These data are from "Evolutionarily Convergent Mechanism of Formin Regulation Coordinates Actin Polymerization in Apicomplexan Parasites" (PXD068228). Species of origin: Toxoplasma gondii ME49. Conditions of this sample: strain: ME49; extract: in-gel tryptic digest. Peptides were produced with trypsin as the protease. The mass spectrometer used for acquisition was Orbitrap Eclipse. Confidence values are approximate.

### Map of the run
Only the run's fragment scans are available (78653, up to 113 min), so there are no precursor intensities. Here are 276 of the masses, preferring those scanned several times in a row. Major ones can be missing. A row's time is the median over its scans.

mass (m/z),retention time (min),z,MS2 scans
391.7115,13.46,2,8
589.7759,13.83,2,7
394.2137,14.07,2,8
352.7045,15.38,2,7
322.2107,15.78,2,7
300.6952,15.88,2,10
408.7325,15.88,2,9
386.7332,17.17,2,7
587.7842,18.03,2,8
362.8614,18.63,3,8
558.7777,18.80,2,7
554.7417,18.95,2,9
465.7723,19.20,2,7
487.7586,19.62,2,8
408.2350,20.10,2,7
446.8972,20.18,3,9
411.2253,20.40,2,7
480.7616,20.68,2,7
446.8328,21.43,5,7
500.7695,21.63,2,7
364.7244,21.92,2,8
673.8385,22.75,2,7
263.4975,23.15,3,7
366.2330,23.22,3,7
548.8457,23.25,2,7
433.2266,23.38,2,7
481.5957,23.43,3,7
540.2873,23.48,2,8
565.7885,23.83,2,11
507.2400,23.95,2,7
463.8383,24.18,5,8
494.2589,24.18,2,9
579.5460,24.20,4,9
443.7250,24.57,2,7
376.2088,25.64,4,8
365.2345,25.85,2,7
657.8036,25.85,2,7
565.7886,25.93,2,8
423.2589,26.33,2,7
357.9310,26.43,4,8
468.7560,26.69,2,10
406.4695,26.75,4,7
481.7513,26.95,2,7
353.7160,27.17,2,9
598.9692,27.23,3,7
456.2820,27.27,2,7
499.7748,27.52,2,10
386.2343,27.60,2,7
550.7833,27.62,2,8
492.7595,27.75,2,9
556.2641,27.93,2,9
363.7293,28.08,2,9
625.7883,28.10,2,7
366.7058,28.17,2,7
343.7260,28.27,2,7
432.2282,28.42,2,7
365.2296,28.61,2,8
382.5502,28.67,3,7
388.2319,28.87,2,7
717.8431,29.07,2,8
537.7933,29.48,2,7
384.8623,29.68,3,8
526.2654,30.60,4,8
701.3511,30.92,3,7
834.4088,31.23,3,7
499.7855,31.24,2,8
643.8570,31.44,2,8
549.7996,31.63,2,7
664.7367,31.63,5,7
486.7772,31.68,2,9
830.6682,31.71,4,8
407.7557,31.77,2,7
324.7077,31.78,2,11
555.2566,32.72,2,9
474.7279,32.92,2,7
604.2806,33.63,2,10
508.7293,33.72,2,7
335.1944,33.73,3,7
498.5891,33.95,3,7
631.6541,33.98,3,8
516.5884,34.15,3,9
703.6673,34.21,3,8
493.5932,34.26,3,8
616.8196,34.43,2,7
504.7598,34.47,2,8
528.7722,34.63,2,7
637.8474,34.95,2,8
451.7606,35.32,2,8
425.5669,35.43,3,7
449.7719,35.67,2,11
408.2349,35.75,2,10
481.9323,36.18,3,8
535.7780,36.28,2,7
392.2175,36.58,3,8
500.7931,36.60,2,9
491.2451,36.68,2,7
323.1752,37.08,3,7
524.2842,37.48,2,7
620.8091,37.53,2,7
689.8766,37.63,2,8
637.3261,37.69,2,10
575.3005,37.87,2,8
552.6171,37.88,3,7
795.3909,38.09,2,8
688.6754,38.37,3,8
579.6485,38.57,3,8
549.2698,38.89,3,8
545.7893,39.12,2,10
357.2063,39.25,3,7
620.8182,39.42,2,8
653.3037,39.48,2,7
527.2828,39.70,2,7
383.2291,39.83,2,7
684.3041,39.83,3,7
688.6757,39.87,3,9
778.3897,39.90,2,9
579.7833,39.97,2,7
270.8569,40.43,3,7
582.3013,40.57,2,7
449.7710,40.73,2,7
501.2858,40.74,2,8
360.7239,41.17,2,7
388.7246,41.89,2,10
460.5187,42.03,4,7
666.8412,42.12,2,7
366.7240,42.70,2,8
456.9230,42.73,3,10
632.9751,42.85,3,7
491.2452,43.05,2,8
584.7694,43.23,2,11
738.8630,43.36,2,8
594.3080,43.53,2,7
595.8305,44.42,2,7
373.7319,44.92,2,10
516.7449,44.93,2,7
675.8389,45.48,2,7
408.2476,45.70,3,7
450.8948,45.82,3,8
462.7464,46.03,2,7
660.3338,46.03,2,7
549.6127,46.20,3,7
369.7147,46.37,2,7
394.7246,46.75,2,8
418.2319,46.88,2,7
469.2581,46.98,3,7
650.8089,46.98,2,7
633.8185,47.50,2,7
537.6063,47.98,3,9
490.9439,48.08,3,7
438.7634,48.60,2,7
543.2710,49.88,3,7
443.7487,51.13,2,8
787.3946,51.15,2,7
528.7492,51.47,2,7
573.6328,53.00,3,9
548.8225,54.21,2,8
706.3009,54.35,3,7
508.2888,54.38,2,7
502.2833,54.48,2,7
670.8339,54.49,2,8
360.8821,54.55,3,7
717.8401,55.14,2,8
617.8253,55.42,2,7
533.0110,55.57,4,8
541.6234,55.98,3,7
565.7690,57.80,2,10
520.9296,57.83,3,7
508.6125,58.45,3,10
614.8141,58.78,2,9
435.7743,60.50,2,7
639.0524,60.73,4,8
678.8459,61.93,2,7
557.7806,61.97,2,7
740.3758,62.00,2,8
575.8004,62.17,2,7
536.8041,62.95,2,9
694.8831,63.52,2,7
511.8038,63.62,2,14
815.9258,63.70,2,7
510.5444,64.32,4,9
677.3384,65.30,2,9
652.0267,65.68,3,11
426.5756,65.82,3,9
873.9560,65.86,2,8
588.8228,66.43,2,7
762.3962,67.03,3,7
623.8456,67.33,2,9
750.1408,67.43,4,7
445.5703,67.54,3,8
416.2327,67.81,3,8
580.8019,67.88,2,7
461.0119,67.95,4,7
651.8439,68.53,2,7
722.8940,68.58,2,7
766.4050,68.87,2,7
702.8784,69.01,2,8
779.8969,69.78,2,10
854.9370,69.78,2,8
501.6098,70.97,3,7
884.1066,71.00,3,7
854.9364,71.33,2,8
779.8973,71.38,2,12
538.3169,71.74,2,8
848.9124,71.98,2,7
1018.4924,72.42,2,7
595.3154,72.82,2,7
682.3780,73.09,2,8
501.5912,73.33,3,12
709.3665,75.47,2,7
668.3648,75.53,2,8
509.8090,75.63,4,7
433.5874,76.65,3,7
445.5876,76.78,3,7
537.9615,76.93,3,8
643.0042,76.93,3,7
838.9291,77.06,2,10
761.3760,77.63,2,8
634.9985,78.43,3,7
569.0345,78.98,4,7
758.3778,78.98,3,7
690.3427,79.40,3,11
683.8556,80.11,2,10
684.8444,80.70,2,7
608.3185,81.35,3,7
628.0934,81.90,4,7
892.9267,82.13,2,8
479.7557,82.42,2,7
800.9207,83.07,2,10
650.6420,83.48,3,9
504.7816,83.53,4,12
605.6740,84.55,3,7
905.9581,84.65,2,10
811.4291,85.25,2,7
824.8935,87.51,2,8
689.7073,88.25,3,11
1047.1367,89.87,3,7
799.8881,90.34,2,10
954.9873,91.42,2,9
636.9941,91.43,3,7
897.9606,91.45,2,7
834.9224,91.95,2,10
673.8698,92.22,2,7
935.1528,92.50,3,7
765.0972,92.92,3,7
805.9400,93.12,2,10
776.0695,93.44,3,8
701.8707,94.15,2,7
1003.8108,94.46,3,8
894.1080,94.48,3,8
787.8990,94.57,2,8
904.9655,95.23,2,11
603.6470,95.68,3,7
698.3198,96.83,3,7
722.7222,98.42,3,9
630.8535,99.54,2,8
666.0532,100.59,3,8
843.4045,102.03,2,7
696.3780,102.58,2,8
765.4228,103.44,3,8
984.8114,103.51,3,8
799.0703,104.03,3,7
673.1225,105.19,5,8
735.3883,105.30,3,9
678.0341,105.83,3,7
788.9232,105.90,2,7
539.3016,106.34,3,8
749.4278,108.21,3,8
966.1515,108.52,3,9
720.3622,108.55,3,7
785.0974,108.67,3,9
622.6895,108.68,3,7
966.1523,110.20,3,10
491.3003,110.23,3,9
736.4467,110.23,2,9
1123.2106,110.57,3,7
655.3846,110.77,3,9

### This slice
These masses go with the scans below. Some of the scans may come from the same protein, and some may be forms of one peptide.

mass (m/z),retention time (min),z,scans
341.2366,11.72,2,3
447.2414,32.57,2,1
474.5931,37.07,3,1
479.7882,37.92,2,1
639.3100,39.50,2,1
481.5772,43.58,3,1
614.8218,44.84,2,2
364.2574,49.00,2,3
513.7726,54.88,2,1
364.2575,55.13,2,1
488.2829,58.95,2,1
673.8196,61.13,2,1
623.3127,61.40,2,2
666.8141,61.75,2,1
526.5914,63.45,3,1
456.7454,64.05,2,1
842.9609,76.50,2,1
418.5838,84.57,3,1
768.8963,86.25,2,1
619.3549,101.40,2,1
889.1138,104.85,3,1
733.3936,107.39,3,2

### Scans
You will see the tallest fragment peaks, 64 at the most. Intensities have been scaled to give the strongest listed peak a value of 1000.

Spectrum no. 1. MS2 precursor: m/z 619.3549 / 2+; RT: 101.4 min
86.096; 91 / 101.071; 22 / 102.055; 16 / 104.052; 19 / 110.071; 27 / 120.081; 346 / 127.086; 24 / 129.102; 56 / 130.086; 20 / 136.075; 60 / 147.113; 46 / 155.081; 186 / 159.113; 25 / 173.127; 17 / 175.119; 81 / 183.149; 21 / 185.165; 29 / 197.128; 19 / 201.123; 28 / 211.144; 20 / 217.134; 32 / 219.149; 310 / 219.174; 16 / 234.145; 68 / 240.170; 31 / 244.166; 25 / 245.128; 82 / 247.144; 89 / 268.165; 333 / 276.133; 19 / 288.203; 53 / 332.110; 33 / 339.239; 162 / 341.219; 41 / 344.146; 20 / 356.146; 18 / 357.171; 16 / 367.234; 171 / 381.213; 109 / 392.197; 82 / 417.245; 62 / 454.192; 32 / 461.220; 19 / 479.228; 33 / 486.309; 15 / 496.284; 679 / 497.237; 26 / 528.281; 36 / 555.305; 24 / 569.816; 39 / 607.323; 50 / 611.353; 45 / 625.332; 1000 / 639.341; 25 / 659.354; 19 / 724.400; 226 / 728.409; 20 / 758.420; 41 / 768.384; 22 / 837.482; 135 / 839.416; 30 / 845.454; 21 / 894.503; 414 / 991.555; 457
First choice: VFPGLVPFFSK
Confidence: near certain, 99%
Other candidates: none
Annotated peaks:
| m/z | ion |
|---|---|
| 86.096 | imm(L/I) |
| 120.081 | imm(F) |
| 127.086 | int. PG-CO |
| 129.102 | y1-H2O |
| 130.086 | y1-NH3 |
| 147.113 | y1 |
| 155.081 | int. PG |
| 197.128 | int. VP |
| 217.134 | int. FP-CO |
| 219.149 | a2 |
| 234.145 | y2 |
| 245.128 | int. FP |
| 247.144 | b2 |
| 268.165 | int. PGL |
| 367.234 | int. PGLV |
| 381.213 | y3 |
| 392.197 | int. PFF |
| 479.228 | int. PFFS |
| 496.284 | y9++ |
| 528.281 | y4 |
| 569.816 | y10++ |
| 607.323 | y5-H2O |
| 611.353 | int. PGLVPF |
| 625.332 | y5 |
| 724.400 | y6 |
| 837.482 | y7 |
| 894.503 | y8 |
| 991.555 | y9 |

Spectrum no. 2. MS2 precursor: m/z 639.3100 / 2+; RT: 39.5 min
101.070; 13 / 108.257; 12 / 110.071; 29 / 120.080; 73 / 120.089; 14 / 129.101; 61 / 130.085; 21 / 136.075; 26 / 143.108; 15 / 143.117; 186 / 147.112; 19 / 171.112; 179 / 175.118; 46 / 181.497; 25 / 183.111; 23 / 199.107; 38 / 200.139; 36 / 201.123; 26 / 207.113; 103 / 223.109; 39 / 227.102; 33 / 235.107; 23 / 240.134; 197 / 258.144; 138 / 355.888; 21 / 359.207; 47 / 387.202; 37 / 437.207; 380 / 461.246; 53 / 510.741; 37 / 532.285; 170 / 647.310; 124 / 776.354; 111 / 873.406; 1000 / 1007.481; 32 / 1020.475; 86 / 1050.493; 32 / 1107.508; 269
First choice: AVSFPEDAGASAR
Confidence: near certain, 99%
Other candidates: none
Annotated peaks:
| m/z | ion |
|---|---|
| 120.080 | imm(F) |
| 143.117 | a2 |
| 171.112 | b2 |
| 175.118 | y1 |
| 199.107 | int. PE-CO |
| 207.113 | int. SF-CO |
| 227.102 | int. PE |
| 235.107 | int. SF |
| 240.134 | b3-H2O |
| 258.144 | b3 |
| 387.202 | b4-H2O |
| 437.207 | y9++ |
| 461.246 | y5 |
| 510.741 | y10++ |
| 532.285 | y6 |
| 647.310 | y7 |
| 776.354 | y8 |
| 873.406 | y9 |
| 1020.475 | y10 |
| 1107.508 | y11 |

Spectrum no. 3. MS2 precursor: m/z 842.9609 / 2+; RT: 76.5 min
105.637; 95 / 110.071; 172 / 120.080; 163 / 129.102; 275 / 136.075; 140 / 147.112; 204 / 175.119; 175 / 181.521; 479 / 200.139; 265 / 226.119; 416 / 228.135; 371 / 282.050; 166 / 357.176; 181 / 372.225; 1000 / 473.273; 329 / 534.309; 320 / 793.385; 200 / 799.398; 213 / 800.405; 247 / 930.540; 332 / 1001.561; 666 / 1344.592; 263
First choice: LGLGEDVASGSILTPQK
Confidence: very likely, 90%
Other candidates: none
Annotated peaks:
| m/z | ion |
|---|---|
| 129.102 | y1-H2O |
| 147.112 | y1 |
| 228.135 | int. GLG |
| 357.176 | int. GLGE |
| 372.225 | y3 |
| 473.273 | y4 |
| 930.540 | y9 |
| 1001.561 | y10 |

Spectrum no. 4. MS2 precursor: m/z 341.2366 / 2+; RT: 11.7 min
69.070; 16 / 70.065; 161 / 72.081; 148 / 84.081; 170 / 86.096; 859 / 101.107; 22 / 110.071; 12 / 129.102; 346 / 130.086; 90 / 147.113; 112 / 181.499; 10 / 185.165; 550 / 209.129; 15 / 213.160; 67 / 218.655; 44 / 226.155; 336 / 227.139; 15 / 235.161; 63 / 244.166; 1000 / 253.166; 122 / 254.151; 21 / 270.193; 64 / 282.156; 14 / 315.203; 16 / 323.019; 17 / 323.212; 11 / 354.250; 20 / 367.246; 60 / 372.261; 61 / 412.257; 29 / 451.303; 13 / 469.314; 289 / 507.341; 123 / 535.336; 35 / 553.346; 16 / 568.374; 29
First choice: unknown

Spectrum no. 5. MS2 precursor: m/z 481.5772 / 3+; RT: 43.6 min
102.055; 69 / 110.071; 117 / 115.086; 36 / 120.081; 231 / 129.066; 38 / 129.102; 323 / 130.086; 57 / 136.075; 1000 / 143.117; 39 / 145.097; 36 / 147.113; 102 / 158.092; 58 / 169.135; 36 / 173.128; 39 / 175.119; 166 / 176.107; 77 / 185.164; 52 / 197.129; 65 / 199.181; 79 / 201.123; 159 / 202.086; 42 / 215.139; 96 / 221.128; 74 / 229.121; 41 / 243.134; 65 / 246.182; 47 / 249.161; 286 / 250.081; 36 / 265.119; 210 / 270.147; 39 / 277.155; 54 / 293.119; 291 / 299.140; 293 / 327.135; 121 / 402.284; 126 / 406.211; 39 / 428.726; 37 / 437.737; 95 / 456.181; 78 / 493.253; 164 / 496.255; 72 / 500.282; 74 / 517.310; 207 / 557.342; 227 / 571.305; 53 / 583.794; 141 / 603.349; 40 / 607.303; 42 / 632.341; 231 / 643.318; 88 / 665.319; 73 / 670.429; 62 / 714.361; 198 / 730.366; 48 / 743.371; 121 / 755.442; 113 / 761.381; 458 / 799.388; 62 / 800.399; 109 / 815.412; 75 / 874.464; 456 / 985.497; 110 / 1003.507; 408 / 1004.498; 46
First choice: IYYEIEDDRVK
Confidence: near certain, 99%
Other candidates: none
Annotated peaks:
| m/z | ion |
|---|---|
| 102.055 | imm(E) |
| 129.102 | y1-H2O |
| 130.086 | y1-NH3 |
| 136.075 | imm(Y) |
| 147.113 | y1 |
| 215.139 | int. EI-CO |
| 243.134 | int. EI |
| 246.182 | y2 |
| 249.161 | a2 |
| 277.155 | b2 |
| 299.140 | int. YY-CO |
| 327.135 | int. YY |
| 402.284 | y3 |
| 428.726 | y7-H2O++ |
| 437.737 | y7++ |
| 493.253 | y8-H2O++ |
| 500.282 | y4-NH3 |
| 517.310 | y4 |
| 583.794 | y9++ |
| 632.341 | y5 |
| 665.319 | y10++ |
| 743.371 | y6-H2O |
| 761.381 | y6 |
| 874.464 | y7 |
| 985.497 | y8-H2O |
| 1003.507 | y8 |

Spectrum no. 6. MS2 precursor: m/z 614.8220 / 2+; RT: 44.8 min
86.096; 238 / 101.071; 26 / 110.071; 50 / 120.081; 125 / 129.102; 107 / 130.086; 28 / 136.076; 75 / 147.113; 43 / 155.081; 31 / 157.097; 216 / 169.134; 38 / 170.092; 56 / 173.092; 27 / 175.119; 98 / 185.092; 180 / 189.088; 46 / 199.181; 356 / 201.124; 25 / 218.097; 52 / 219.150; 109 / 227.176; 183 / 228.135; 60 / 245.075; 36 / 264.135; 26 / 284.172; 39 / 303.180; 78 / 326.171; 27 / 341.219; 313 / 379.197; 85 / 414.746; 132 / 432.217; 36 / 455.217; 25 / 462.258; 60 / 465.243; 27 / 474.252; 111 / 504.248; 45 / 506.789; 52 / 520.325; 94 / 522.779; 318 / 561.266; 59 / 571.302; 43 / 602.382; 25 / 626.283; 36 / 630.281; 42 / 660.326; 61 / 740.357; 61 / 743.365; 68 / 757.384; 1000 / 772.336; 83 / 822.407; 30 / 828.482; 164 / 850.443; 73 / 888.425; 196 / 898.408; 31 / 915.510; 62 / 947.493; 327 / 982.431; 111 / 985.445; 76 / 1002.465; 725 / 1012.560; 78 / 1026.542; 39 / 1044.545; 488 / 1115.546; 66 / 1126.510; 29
First choice: IINMPVEEQR
Confidence: near certain, 99%
Other candidates: none
Annotated peaks:
| m/z | ion |
|---|---|
| 86.096 | imm(L/I) |
| 101.071 | imm(Q) |
| 175.119 | y1 |
| 199.181 | a2 |
| 227.176 | b2 |
| 228.135 | int. IN |
| 303.180 | y2 |
| 326.171 | int. PVE |
| 341.219 | b3 |
| 379.197 | y6++ |
| 432.217 | y3 |
| 455.217 | int. PVEE |
| 561.266 | y4 |
| 660.326 | y5 |
| 740.357 | y6-NH3 |
| 757.384 | y6 |
| 888.425 | y7 |
| 985.445 | y8-NH3 |
| 1002.465 | y8 |
| 1115.546 | y9 |

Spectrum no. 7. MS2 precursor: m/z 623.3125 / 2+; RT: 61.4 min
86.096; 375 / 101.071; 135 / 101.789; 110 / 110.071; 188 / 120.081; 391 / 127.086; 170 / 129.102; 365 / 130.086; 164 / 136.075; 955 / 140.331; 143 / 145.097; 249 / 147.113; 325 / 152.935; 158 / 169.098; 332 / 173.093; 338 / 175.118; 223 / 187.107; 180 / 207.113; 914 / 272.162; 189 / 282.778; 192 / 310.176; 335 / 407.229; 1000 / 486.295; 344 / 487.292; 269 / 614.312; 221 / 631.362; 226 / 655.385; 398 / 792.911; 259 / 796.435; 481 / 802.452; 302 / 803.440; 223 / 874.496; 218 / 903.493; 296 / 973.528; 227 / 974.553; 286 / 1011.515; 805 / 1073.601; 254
First choice: AYSQFLEPYK
Confidence: near certain, 99%
Other candidates: none
Annotated peaks:
| m/z | ion |
|---|---|
| 86.096 | imm(L/I) |
| 101.071 | imm(Q) |
| 120.081 | imm(F) |
| 129.102 | y1-H2O |
| 130.086 | y1-NH3 |
| 136.075 | imm(Y) |
| 147.113 | y1 |
| 207.113 | a2 |
| 310.176 | y2 |
| 407.229 | y3 |
| 614.312 | precursor-H2O++ |
| 1011.515 | y8 |

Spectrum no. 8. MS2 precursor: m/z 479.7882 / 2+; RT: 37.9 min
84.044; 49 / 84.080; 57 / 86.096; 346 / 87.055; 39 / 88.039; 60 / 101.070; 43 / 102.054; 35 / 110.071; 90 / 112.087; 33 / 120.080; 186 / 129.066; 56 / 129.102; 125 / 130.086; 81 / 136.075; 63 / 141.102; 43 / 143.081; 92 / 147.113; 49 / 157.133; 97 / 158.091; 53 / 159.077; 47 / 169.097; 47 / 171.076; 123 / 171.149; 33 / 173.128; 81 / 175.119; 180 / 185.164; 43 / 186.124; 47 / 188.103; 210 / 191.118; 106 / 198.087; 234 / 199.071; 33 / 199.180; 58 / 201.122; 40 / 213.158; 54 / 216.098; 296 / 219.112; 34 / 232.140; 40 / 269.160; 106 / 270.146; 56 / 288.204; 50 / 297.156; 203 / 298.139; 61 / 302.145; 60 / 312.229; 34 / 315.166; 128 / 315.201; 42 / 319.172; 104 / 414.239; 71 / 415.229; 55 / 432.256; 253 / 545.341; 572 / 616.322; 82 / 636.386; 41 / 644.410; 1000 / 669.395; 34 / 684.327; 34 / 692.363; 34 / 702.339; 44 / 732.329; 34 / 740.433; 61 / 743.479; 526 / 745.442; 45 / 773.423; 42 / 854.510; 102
First choice: NTVVILSGR
Confidence: near certain, 99%
Other candidates: none
Annotated peaks:
| m/z | ion |
|---|---|
| 86.096 | imm(L/I) |
| 87.055 | a1 |
| 112.087 | imm(R-NH3) |
| 158.091 | y1-NH3 |
| 173.128 | int. TV-CO |
| 175.119 | y1 |
| 185.164 | int. VI-CO |
| 188.103 | a2 |
| 198.087 | b2-H2O |
| 199.071 | b2-NH3 |
| 201.122 | int. TV |
| 213.158 | int. VI |
| 216.098 | b2 |
| 232.140 | y2 |
| 297.156 | b3-H2O |
| 298.139 | b3-NH3 |
| 302.145 | y3-NH3 |
| 312.229 | int. VVI |
| 315.166 | b3 |
| 319.172 | y3 |
| 415.229 | y4-NH3 |
| 432.256 | y4 |
| 545.341 | y5 |
| 644.410 | y6 |
| 743.479 | y7 |

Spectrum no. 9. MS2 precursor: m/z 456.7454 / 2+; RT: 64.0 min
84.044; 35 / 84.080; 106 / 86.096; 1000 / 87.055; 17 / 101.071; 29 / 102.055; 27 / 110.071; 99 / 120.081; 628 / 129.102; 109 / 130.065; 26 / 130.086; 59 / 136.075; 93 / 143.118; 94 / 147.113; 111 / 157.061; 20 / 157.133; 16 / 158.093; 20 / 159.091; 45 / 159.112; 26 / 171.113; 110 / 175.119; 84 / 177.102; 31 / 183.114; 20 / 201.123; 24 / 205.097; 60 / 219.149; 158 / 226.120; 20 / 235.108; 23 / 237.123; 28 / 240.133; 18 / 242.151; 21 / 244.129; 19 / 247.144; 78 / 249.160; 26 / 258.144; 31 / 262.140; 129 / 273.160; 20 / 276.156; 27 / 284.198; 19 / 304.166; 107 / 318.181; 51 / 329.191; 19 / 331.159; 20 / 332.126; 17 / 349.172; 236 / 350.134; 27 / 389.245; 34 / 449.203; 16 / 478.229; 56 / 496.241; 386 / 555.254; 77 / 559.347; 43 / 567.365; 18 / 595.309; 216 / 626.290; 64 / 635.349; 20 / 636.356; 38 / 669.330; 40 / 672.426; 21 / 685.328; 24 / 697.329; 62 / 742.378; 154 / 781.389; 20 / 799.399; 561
First choice: LGFVFSDK
Confidence: near certain, 99%
Other candidates: none
Annotated peaks:
| m/z | ion |
|---|---|
| 84.080 | imm(K-NH3) |
| 86.096 | imm(L/I) |
| 120.081 | imm(F) |
| 129.102 | y1-H2O |
| 130.086 | y1-NH3 |
| 143.118 | a2 |
| 147.113 | y1 |
| 171.113 | b2 |
| 177.102 | int. GF-CO |
| 205.097 | int. GF |
| 219.149 | int. FV-CO |
| 235.108 | int. FS |
| 244.129 | y2-H2O |
| 247.144 | int. FV |
| 262.140 | y2 |
| 304.166 | int. GFV |
| 318.181 | b3 |
| 331.159 | y3-H2O |
| 332.126 | int. FSD-H2O |
| 349.172 | y3 |
| 350.134 | int. FSD |
| 449.203 | int. VFSD |
| 478.229 | y4-H2O |
| 496.241 | y4 |
| 595.309 | y5 |
| 742.378 | y6 |
| 781.389 | y7-H2O |
| 799.399 | y7 |

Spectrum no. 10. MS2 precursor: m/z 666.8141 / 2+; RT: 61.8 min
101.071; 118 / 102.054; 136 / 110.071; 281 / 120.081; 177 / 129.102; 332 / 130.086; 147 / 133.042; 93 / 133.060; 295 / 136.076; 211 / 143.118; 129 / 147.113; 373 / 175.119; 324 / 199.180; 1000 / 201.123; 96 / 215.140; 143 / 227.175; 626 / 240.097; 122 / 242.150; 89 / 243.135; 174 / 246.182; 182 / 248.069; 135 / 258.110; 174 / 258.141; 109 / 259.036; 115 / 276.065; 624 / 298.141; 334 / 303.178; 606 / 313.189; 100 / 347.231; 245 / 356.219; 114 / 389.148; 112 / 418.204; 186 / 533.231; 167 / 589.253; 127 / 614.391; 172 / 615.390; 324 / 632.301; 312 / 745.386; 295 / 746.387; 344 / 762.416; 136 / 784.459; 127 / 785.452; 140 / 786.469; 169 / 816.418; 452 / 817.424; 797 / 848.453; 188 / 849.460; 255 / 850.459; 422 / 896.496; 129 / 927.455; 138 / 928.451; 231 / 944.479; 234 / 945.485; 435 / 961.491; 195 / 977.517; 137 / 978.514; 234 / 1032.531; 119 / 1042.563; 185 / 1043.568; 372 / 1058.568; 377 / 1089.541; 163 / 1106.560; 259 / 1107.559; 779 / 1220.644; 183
First choice: DC(cam)LQALVDDQR
Confidence: near certain, 99%
Other candidates: none
Annotated peaks:
| m/z | ion |
|---|---|
| 101.071 | imm(Q) |
| 133.042 | imm(C(cam)) |
| 175.119 | y1 |
| 248.069 | a2 |
| 276.065 | b2 |
| 303.178 | y2 |
| 313.189 | int. LQA |
| 389.148 | b3 |
| 418.204 | y3 |
| 533.231 | y4 |
| 632.301 | y5 |
| 745.386 | y6 |
| 816.418 | y7 |
| 927.455 | y8-NH3 |
| 944.479 | y8 |
Probably mixed in: ILEQSM(ox)GPITVK, charge 2, m/z 666.37; its peaks: y1 147.113, b2 227.175, y2 246.182, y3 347.231, b3 356.219, y6 614.391, y8 848.453

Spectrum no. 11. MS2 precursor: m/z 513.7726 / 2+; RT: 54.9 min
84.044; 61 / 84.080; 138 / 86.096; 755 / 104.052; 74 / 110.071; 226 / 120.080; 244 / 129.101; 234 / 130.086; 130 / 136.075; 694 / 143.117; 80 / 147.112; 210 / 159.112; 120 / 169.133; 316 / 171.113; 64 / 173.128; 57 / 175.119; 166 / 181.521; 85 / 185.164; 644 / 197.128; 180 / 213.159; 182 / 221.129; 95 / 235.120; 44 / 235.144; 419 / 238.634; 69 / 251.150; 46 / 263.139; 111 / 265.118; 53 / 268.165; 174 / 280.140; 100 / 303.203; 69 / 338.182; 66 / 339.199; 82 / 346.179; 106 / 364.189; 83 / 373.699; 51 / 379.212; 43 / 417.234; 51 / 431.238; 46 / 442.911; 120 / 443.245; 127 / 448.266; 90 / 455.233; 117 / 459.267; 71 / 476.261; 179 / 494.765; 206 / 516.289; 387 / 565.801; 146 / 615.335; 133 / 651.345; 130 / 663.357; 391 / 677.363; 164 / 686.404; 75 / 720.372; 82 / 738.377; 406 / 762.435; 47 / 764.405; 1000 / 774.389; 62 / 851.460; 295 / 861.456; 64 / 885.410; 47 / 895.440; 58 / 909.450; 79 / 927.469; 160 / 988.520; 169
First choice: VYTFGLGNR
Confidence: near certain, 99%
Other candidates: none
Annotated peaks:
| m/z | ion |
|---|---|
| 86.096 | imm(L/I) |
| 120.080 | imm(F) |
| 136.075 | imm(Y) |
| 143.117 | int. GL-CO |
| 171.113 | int. GL |
| 175.119 | y1 |
| 235.144 | a2 |
| 263.139 | b2 |
| 265.118 | int. YT |
| 364.189 | b3 |
| 373.699 | y7-H2O++ |
| 455.233 | y8-H2O++ |
| 459.267 | y4 |
| 516.289 | y5 |
| 663.357 | y6 |
| 720.372 | b7-H2O |
| 738.377 | b7 |
| 764.405 | y7 |
| 909.450 | y8-H2O |
| 927.469 | y8 |

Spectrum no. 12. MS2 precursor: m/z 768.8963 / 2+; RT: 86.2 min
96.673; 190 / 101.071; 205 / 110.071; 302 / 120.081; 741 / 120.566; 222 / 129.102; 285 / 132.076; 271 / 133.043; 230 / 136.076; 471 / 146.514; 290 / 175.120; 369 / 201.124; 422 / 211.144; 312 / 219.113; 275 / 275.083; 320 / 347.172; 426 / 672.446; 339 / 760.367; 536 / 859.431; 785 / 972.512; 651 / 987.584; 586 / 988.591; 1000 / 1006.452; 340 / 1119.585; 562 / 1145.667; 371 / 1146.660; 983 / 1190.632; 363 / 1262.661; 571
First choice: AFQAFLVTYSYAR
Confidence: near certain, 99%
Other candidates: none
Annotated peaks:
| m/z | ion |
|---|---|
| 101.071 | imm(Q) |
| 120.081 | imm(F) |
| 136.076 | imm(Y) |
| 175.120 | y1 |
| 201.124 | int. VT |
| 219.113 | b2 |
| 347.172 | b3 |
| 760.367 | y6 |
| 859.431 | y7 |
| 972.512 | y8 |
| 1119.585 | y9 |
| 1190.632 | y10 |

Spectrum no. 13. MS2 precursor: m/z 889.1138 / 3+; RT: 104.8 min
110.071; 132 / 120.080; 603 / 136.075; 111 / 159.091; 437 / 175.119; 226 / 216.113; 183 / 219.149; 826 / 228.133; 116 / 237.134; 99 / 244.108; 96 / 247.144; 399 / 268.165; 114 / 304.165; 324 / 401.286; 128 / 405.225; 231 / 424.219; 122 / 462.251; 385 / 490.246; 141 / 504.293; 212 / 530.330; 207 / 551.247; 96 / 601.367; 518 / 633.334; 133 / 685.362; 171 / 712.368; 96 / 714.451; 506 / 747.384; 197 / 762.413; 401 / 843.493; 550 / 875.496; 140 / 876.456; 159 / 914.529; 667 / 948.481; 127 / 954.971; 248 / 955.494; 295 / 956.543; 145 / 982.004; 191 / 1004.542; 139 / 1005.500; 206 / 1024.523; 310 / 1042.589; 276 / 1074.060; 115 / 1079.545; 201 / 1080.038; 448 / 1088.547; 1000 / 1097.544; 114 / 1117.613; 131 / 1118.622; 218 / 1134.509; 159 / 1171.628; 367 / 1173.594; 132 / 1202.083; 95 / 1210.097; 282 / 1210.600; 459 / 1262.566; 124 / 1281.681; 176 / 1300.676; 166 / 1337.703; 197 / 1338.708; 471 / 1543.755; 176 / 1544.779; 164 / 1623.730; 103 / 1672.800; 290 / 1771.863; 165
First choice: FVGWPGIHVENEEEQAEIAELLR
Confidence: near certain, 99%
Other candidates: none
Annotated peaks:
| m/z | ion |
|---|---|
| 110.071 | imm(H) |
| 120.080 | imm(F) |
| 159.091 | imm(W) |
| 175.119 | y1 |
| 216.113 | int. GW-CO |
| 219.149 | a2 |
| 237.134 | int. HV |
| 244.108 | int. GW |
| 247.144 | b2 |
| 268.165 | int. PGI |
| 304.165 | b3 |
| 401.286 | y3 |
| 405.225 | int. PGIH |
| 462.251 | a4 |
| 490.246 | b4 |
| 504.293 | int. PGIHV |
| 530.330 | y4 |
| 601.367 | y5 |
| 633.334 | int. PGIHVE |
| 714.451 | y6 |
| 843.493 | y7 |
| 876.456 | b8-H2O |
| 914.529 | y8 |
| 954.971 | y16++ |
| 1042.589 | y9 |
| 1079.545 | y19-H2O++ |
| 1080.038 | y19-NH3++ |
| 1088.547 | y19++ |
| 1171.628 | y10 |
| 1210.097 | y21++ |
| 1210.600 | y21++ 13C |
| 1300.676 | y11 |
| 1543.755 | y13 |
| 1623.730 | b14 |
| 1672.800 | y14 |
| 1771.863 | y15 |

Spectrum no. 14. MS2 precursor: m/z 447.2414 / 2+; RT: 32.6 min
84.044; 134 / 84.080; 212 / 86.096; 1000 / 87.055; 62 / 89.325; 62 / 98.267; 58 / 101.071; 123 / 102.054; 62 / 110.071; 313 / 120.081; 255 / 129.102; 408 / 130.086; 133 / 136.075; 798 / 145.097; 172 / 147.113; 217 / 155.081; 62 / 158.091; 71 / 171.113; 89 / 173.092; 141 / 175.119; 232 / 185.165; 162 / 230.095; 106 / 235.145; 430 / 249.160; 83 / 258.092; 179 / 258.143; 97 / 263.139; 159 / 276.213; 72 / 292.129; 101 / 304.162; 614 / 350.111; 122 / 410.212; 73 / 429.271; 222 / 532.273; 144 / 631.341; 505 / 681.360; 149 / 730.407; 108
First choice: YVVLDER
Confidence: near certain, 99%
Other candidates: none
Annotated peaks:
| m/z | ion |
|---|---|
| 84.044 | imm(E-H2O) |
| 86.096 | imm(L/I) |
| 102.054 | imm(E) |
| 136.075 | imm(Y) |
| 158.091 | y1-NH3 |
| 175.119 | y1 |
| 235.145 | a2 |
| 263.139 | b2 |
| 304.162 | y2 |
| 532.273 | y4 |
| 631.341 | y5 |
| 730.407 | y6 |

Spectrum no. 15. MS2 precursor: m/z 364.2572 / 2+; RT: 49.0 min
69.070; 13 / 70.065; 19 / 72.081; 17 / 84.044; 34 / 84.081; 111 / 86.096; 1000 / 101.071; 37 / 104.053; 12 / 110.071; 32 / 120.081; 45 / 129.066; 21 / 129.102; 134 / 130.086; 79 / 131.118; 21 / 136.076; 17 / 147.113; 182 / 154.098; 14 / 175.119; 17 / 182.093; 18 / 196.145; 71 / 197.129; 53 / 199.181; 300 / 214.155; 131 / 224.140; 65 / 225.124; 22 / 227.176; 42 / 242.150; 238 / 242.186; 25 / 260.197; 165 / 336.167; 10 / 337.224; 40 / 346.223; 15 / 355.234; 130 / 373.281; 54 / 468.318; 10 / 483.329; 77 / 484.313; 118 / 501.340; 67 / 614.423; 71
First choice: LAGLLLK
Confidence: very likely, 95%
Other candidates: none
Annotated peaks:
| m/z | ion |
|---|---|
| 84.081 | imm(K-NH3) |
| 86.096 | imm(L/I) |
| 101.071 | int. AG-CO |
| 129.066 | int. AG |
| 129.102 | y1-H2O |
| 130.086 | y1-NH3 |
| 147.113 | y1 |
| 199.181 | int. LL-CO |
| 214.155 | a3 |
| 224.140 | b3-H2O |
| 227.176 | int. LL |
| 242.150 | b3 |
| 242.186 | y2-H2O |
| 260.197 | y2 |
| 337.224 | b4-H2O |
| 355.234 | b4 |
| 373.281 | y3 |
| 468.318 | b5 |
| 614.423 | y6 |

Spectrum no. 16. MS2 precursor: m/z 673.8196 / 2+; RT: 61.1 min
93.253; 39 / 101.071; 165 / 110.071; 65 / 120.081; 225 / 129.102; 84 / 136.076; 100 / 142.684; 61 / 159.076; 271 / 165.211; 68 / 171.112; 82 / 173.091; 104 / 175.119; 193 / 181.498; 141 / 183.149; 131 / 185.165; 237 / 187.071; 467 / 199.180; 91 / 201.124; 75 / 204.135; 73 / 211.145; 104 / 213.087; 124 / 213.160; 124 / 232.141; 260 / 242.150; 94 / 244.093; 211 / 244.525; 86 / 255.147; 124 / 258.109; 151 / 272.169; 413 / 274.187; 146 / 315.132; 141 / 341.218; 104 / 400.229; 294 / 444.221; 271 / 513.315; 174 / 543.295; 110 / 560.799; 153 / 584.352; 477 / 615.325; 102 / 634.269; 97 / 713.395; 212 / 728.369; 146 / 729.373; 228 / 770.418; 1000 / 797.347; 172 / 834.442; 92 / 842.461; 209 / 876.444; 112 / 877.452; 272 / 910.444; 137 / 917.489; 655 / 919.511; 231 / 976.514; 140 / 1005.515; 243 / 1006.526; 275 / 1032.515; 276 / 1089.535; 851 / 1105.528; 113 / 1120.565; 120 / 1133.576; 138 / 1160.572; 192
First choice: DAAGDFGEALQPR
Confidence: near certain, 99%
Other candidates: none
Annotated peaks:
| m/z | ion |
|---|---|
| 101.071 | imm(Q) |
| 120.081 | imm(F) |
| 159.076 | a2 |
| 175.119 | y1 |
| 187.071 | b2 |
| 242.150 | int. LQ |
| 244.093 | int. AGD |
| 255.147 | y2-NH3 |
| 258.109 | b3 |
| 272.169 | y2 |
| 315.132 | b4 |
| 400.229 | y3 |
| 513.315 | y4 |
| 584.352 | y5 |
| 713.395 | y6 |
| 770.418 | y7 |
| 917.489 | y8 |
| 1032.515 | y9 |
| 1089.535 | y10 |
| 1160.572 | y11 |

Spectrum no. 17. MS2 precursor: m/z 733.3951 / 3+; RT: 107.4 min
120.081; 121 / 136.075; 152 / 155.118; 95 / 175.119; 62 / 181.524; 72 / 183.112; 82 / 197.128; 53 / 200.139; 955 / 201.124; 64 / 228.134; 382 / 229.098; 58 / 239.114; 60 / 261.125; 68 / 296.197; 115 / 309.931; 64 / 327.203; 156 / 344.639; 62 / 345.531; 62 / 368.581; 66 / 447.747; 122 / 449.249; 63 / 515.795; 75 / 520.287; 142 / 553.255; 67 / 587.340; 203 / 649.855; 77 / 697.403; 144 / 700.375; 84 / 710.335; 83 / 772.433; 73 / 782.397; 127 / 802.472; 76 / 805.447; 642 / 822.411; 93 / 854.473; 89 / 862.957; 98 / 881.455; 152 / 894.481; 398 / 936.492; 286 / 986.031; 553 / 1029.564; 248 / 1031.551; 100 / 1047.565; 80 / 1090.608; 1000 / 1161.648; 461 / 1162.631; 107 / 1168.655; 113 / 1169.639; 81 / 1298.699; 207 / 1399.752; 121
First choice: NIVFDPITHAPVPQLFSFR
Confidence: near certain, 99%
Other candidates: none
Annotated peaks:
| m/z | ion |
|---|---|
| 120.081 | imm(F) |
| 175.119 | y1 |
| 197.128 | int. PV |
| 200.139 | a2 |
| 228.134 | b2 |
| 239.114 | int. TH |
| 327.203 | b3 |
| 447.747 | y7++ |
| 449.249 | int. PITH |
| 520.287 | int. PITHA |
| 649.855 | y11++ |
| 700.375 | y12++ |
| 805.447 | y14++ |
| 862.957 | y15++ |
| 894.481 | y7 |
| 936.492 | y16++ |
| 986.031 | y17++ |
| 1090.608 | y9 |
| 1161.648 | y10 |
| 1298.699 | y11 |
| 1399.752 | y12 |

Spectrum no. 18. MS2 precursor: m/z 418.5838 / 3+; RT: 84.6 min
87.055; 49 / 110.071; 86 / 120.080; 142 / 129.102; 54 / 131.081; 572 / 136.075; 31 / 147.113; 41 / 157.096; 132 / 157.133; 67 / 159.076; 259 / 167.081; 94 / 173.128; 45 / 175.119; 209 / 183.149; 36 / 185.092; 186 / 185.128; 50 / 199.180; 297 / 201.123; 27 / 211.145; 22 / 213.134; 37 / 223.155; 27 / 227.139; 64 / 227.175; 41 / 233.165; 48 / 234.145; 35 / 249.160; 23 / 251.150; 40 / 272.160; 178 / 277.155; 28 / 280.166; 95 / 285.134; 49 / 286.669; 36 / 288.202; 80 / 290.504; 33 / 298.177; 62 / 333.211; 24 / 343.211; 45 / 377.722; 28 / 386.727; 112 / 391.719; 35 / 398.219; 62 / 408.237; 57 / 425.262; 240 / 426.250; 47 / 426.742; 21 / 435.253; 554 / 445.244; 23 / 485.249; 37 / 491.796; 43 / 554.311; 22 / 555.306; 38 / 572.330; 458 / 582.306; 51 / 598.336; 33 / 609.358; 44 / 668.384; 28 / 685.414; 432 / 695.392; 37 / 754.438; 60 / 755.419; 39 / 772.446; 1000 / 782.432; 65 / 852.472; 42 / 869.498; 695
First choice: SALLPSLFHLR
Confidence: near certain, 99%
Other candidates: none
Annotated peaks:
| m/z | ion |
|---|---|
| 110.071 | imm(H) |
| 120.080 | imm(F) |
| 131.081 | a2 |
| 157.096 | int. PS-CO |
| 157.133 | int. AL-CO |
| 159.076 | b2 |
| 167.081 | int. PS-H2O |
| 173.128 | int. SL-CO |
| 175.119 | y1 |
| 183.149 | int. LP-CO |
| 185.092 | int. PS |
| 185.128 | int. AL |
| 199.180 | int. LL-CO |
| 201.123 | int. SL |
| 211.145 | int. LP |
| 213.134 | y3++ |
| 223.155 | int. HL-CO |
| 227.175 | int. LL |
| 251.150 | int. HL |
| 272.160 | b3 |
| 280.166 | int. LPS-H2O |
| 285.134 | int. FH |
| 286.669 | y4++ |
| 288.202 | y2 |
| 298.177 | int. LPS |
| 343.211 | y5++ |
| 377.722 | y6-H2O++ |
| 386.727 | y6++ |
| 398.219 | int. LFH |
| 408.237 | y3-NH3 |
| 425.262 | y3 |
| 426.250 | y7-H2O++ |
| 426.742 | y7-NH3++ |
| 435.253 | y7++ |
| 445.244 | int. PSLF |
| 485.249 | int. SLFH |
| 491.796 | y8++ |
| 555.306 | y4-NH3 |
| 572.330 | y4 |
| 582.306 | int. PSLFH |
| 668.384 | y5-NH3 |
| 685.414 | y5 |
| 695.392 | int. PSLFHL |
| 754.438 | y6-H2O |
| 755.419 | y6-NH3 |
| 772.446 | y6 |
| 852.472 | y7-NH3 |
| 869.498 | y7 |

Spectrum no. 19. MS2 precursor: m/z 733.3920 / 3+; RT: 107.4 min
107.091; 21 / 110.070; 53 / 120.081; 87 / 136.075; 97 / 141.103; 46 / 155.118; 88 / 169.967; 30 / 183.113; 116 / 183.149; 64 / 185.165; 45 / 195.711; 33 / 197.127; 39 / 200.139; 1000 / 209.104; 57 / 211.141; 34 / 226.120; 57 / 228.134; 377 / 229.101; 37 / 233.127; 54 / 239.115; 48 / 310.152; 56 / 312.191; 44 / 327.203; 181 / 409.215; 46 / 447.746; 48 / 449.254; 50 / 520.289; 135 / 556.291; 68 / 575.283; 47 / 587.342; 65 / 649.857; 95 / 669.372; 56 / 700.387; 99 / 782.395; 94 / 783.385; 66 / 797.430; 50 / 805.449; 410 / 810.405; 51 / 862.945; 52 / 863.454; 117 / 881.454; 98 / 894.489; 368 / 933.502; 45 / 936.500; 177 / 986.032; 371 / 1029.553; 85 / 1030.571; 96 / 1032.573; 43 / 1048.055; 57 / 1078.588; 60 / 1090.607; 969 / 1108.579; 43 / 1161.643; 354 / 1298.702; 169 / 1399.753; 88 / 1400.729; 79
Same precursor as scan 17 and at about the same time. The peaks in common include that scan's y10, y11, y11++, y12, y12++, y14++, y16++ and y17++.
First choice: NIVFDPITHAPVPQLFSFR
Confidence: very likely, 90%
Other candidates: none
Annotated peaks:
| m/z | ion |
|---|---|
| 110.070 | imm(H) |
| 120.081 | imm(F) |
| 200.139 | a2 |
| 209.104 | int. HA |
| 226.120 | int. PQ |
| 228.134 | b2 |
| 239.115 | int. TH |
| 310.152 | int. THA |
| 312.191 | int. PIT |
| 327.203 | b3 |
| 409.215 | y3 |
| 447.746 | y7++ |
| 449.254 | int. PITH |
| 520.289 | int. PITHA |
| 556.291 | y4 |
| 649.857 | y11++ |
| 669.372 | y5 |
| 700.387 | y12++ |
| 797.430 | y6 |
| 805.449 | y14++ |
| 894.489 | y7 |
| 936.500 | y16++ |
| 986.032 | y17++ |
| 1090.607 | y9 |
| 1108.579 | b10 |
| 1161.643 | y10 |
| 1298.702 | y11 |
| 1399.753 | y12 |

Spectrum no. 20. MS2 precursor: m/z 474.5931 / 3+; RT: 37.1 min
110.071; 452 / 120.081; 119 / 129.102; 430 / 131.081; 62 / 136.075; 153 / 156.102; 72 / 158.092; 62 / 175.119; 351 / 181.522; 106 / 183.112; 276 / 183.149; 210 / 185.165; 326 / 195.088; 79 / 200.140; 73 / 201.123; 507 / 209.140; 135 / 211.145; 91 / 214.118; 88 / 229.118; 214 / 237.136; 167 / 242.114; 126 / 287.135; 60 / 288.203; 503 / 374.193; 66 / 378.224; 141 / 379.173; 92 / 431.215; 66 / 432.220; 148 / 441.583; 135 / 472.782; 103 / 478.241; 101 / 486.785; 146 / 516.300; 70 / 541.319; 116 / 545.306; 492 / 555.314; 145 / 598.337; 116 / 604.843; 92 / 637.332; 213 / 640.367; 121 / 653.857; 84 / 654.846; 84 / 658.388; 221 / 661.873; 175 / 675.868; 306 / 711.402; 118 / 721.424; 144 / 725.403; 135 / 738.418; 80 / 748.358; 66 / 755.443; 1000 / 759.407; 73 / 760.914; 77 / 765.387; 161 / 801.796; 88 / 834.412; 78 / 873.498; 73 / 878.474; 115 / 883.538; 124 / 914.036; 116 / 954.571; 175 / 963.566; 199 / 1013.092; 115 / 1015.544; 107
First choice: IGHVHIQYADIR
Confidence: near certain, 99%
Other candidates: none
Annotated peaks:
| m/z | ion |
|---|---|
| 110.071 | imm(H) |
| 136.075 | imm(Y) |
| 158.092 | y1-NH3 |
| 175.119 | y1 |
| 288.203 | y2 |
| 374.193 | y6-H2O++ |
| 431.215 | int. GHVH |
| 637.332 | y5 |
| 654.846 | y11++ |
| 748.358 | y6-NH3 |
| 765.387 | y6 |
| 878.474 | y7 |
| 1015.544 | y8 |

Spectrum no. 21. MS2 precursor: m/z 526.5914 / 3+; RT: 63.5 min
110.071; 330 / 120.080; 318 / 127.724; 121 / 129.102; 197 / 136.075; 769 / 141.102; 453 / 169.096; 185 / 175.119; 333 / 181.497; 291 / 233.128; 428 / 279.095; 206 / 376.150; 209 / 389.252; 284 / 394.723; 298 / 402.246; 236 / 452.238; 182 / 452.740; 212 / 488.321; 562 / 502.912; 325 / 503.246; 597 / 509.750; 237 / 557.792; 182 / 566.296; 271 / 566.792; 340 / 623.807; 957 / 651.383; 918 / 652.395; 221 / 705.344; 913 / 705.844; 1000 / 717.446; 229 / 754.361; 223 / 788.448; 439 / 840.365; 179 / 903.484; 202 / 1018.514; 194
First choice: APYDLDDHYVTLR
Confidence: near certain, 99%
Other candidates: none
Annotated peaks:
| m/z | ion |
|---|---|
| 110.071 | imm(H) |
| 136.075 | imm(Y) |
| 141.102 | a2 |
| 169.096 | b2 |
| 175.119 | y1 |
| 376.150 | int. PYD |
| 389.252 | y3 |
| 394.723 | y6++ |
| 452.238 | y7++ |
| 488.321 | y4 |
| 502.912 | y12+++ |
| 509.750 | y8++ |
| 566.296 | y9++ |
| 566.792 | y9++ 13C |
| 623.807 | y10++ |
| 651.383 | y5 |
| 705.344 | y11++ |
| 705.844 | y11++ 13C |
| 788.448 | y6 |
| 903.484 | y7 |
| 1018.514 | y8 |

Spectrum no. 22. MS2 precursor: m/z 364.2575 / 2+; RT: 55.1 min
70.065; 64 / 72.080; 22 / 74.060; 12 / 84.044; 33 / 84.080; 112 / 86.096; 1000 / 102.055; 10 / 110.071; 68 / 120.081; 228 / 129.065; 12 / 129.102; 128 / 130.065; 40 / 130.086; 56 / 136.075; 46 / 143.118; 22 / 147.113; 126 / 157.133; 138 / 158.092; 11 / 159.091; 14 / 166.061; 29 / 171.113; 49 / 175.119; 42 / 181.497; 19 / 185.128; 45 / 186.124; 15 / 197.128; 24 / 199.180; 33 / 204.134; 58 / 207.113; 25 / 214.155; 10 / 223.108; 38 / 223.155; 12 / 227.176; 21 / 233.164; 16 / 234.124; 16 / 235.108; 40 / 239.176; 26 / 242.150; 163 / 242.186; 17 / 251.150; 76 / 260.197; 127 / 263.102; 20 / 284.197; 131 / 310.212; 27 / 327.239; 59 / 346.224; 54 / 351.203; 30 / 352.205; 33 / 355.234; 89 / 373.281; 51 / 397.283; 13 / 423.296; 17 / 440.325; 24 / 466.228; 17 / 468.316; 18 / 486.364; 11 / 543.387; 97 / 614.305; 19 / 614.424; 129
The same precursor as scan 15, but 6 min later. The peaks in common include that scan's b3, b4, b5, y1, y2, y3 and y6.
First choice: LAGLLLK
Confidence: near certain, 99%
Other candidates: none
Annotated peaks:
| m/z | ion |
|---|---|
| 84.080 | imm(K-NH3) |
| 86.096 | imm(L/I) |
| 129.065 | int. AG |
| 129.102 | y1-H2O |
| 130.086 | y1-NH3 |
| 143.118 | int. GL-CO |
| 147.113 | y1 |
| 157.133 | a2 |
| 171.113 | int. GL |
| 185.128 | b2 |
| 199.180 | int. LL-CO |
| 214.155 | a3 |
| 227.176 | int. LL |
| 242.150 | b3 |
| 242.186 | y2-H2O |
| 260.197 | y2 |
| 284.197 | int. GLL |
| 327.239 | a4 |
| 355.234 | b4 |
| 373.281 | y3 |
| 397.283 | int. GLLL |
| 440.325 | a5 |
| 468.316 | b5 |
| 486.364 | y4 |
| 543.387 | y5 |
| 614.424 | y6 |

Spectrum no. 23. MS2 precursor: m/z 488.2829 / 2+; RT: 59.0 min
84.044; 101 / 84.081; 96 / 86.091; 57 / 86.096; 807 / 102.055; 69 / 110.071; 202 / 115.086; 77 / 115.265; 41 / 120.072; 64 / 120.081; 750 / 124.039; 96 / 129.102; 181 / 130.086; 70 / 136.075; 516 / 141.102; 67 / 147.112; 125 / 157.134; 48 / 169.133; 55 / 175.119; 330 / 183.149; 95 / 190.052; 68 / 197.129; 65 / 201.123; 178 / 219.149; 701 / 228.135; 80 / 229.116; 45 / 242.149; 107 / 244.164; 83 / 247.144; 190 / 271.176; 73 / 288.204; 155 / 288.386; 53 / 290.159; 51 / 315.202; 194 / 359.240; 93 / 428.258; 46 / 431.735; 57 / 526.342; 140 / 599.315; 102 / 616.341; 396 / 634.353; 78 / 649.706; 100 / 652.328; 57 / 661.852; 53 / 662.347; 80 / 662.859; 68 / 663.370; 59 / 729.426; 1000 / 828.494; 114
First choice: FVLQEAIR
Confidence: near certain, 99%
Other candidates: none
Annotated peaks:
| m/z | ion |
|---|---|
| 84.044 | imm(E-H2O) |
| 86.096 | imm(L/I) |
| 102.055 | imm(E) |
| 120.081 | imm(F) |
| 175.119 | y1 |
| 219.149 | a2 |
| 242.149 | int. LQ |
| 247.144 | b2 |
| 271.176 | y2-NH3 |
| 288.204 | y2 |
| 359.240 | y3 |
| 599.315 | b5-H2O |
| 616.341 | y5 |
| 729.426 | y6 |
| 828.494 | y7 |

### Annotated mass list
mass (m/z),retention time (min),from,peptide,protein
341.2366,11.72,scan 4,unknown,-
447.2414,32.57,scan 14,YVVLDER,Trehalose-phosphatase (S8FBG9)
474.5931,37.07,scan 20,IGHVHIQYADIR,Trehalose-phosphatase (S8FBG9)
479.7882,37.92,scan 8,NTVVILSGR,Trehalose-phosphatase (S8FBG9)
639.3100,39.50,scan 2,AVSFPEDAGASAR,Trehalose-phosphatase (S8FBG9)
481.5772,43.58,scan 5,IYYEIEDDRVK,Regulator of chromosome condensation (RCC1) repeat-containing protein (S8G9Q5)
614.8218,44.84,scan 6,IINMPVEEQR,Trehalose-phosphatase (S8FBG9)
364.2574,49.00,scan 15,LAGLLLK,Trehalose-phosphatase (S8FBG9)
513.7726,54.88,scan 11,VYTFGLGNR,Regulator of chromosome condensation (RCC1) repeat-containing protein (S8G9Q5)
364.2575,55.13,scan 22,LAGLLLK,Trehalose-phosphatase (S8FBG9)
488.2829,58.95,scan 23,FVLQEAIR,Regulator of chromosome condensation (RCC1) repeat-containing protein (S8G9Q5)
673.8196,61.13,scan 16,DAAGDFGEALQPR,Trehalose-phosphatase (S8FBG9)
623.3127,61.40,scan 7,AYSQFLEPYK,"26s proteasome regulatory complex subunit, putative (S8GGC2)"
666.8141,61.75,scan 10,DC(cam)LQALVDDQR,Trehalose-phosphatase (S8FBG9)
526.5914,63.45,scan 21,APYDLDDHYVTLR,Regulator of chromosome condensation (RCC1) repeat-containing protein (S8G9Q5)
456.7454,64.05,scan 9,LGFVFSDK,"26s proteasome regulatory complex subunit, putative (S8GGC2)"
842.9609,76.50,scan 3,LGLGEDVASGSILTPQK,Regulator of chromosome condensation (RCC1) repeat-containing protein (S8G9Q5)
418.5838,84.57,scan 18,SALLPSLFHLR,Trehalose-phosphatase (S8FBG9)
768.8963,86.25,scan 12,AFQAFLVTYSYAR,Trehalose-phosphatase (S8FBG9)
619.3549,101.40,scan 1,VFPGLVPFFSK,Regulator of chromosome condensation (RCC1) repeat-containing protein (S8G9Q5)
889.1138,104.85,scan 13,FVGWPGIHVENEEEQAEIAELLR,Trehalose-phosphatase (S8FBG9)
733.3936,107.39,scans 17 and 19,NIVFDPITHAPVPQLFSFR,Regulator of chromosome condensation (RCC1) repeat-containing protein (S8G9Q5)

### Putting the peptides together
- Scans 1, 3, 5, 11, 17, 19, 21 and 23: 7 peptides of Regulator of chromosome condensation (RCC1) repeat-containing protein (TGME49_248640, S8G9Q5). These scans cover residues 91-101, 128-136, 649-665, 1080-1090, 1359-1371, 1441-1459 and 1487-1494 of its 1761 residues.
- Scans 2, 6, 8, 10, 12, 13, 14, 15, 16, 18, 20 and 22: 11 peptides of Trehalose-phosphatase (TGME49_297720, S8FBG9). These scans cover residues 68-74, 197-209, 254-266, 282-292, 301-323, 495-506, 541-547, 550-562, 692-701 and 813-832 of its 1222 residues.
- Scans 7 and 9: 2 peptides of 26s proteasome regulatory complex subunit, putative (TGME49_238180, S8GGC2). These scans cover residues 177-184 and 331-340 of its 417 residues.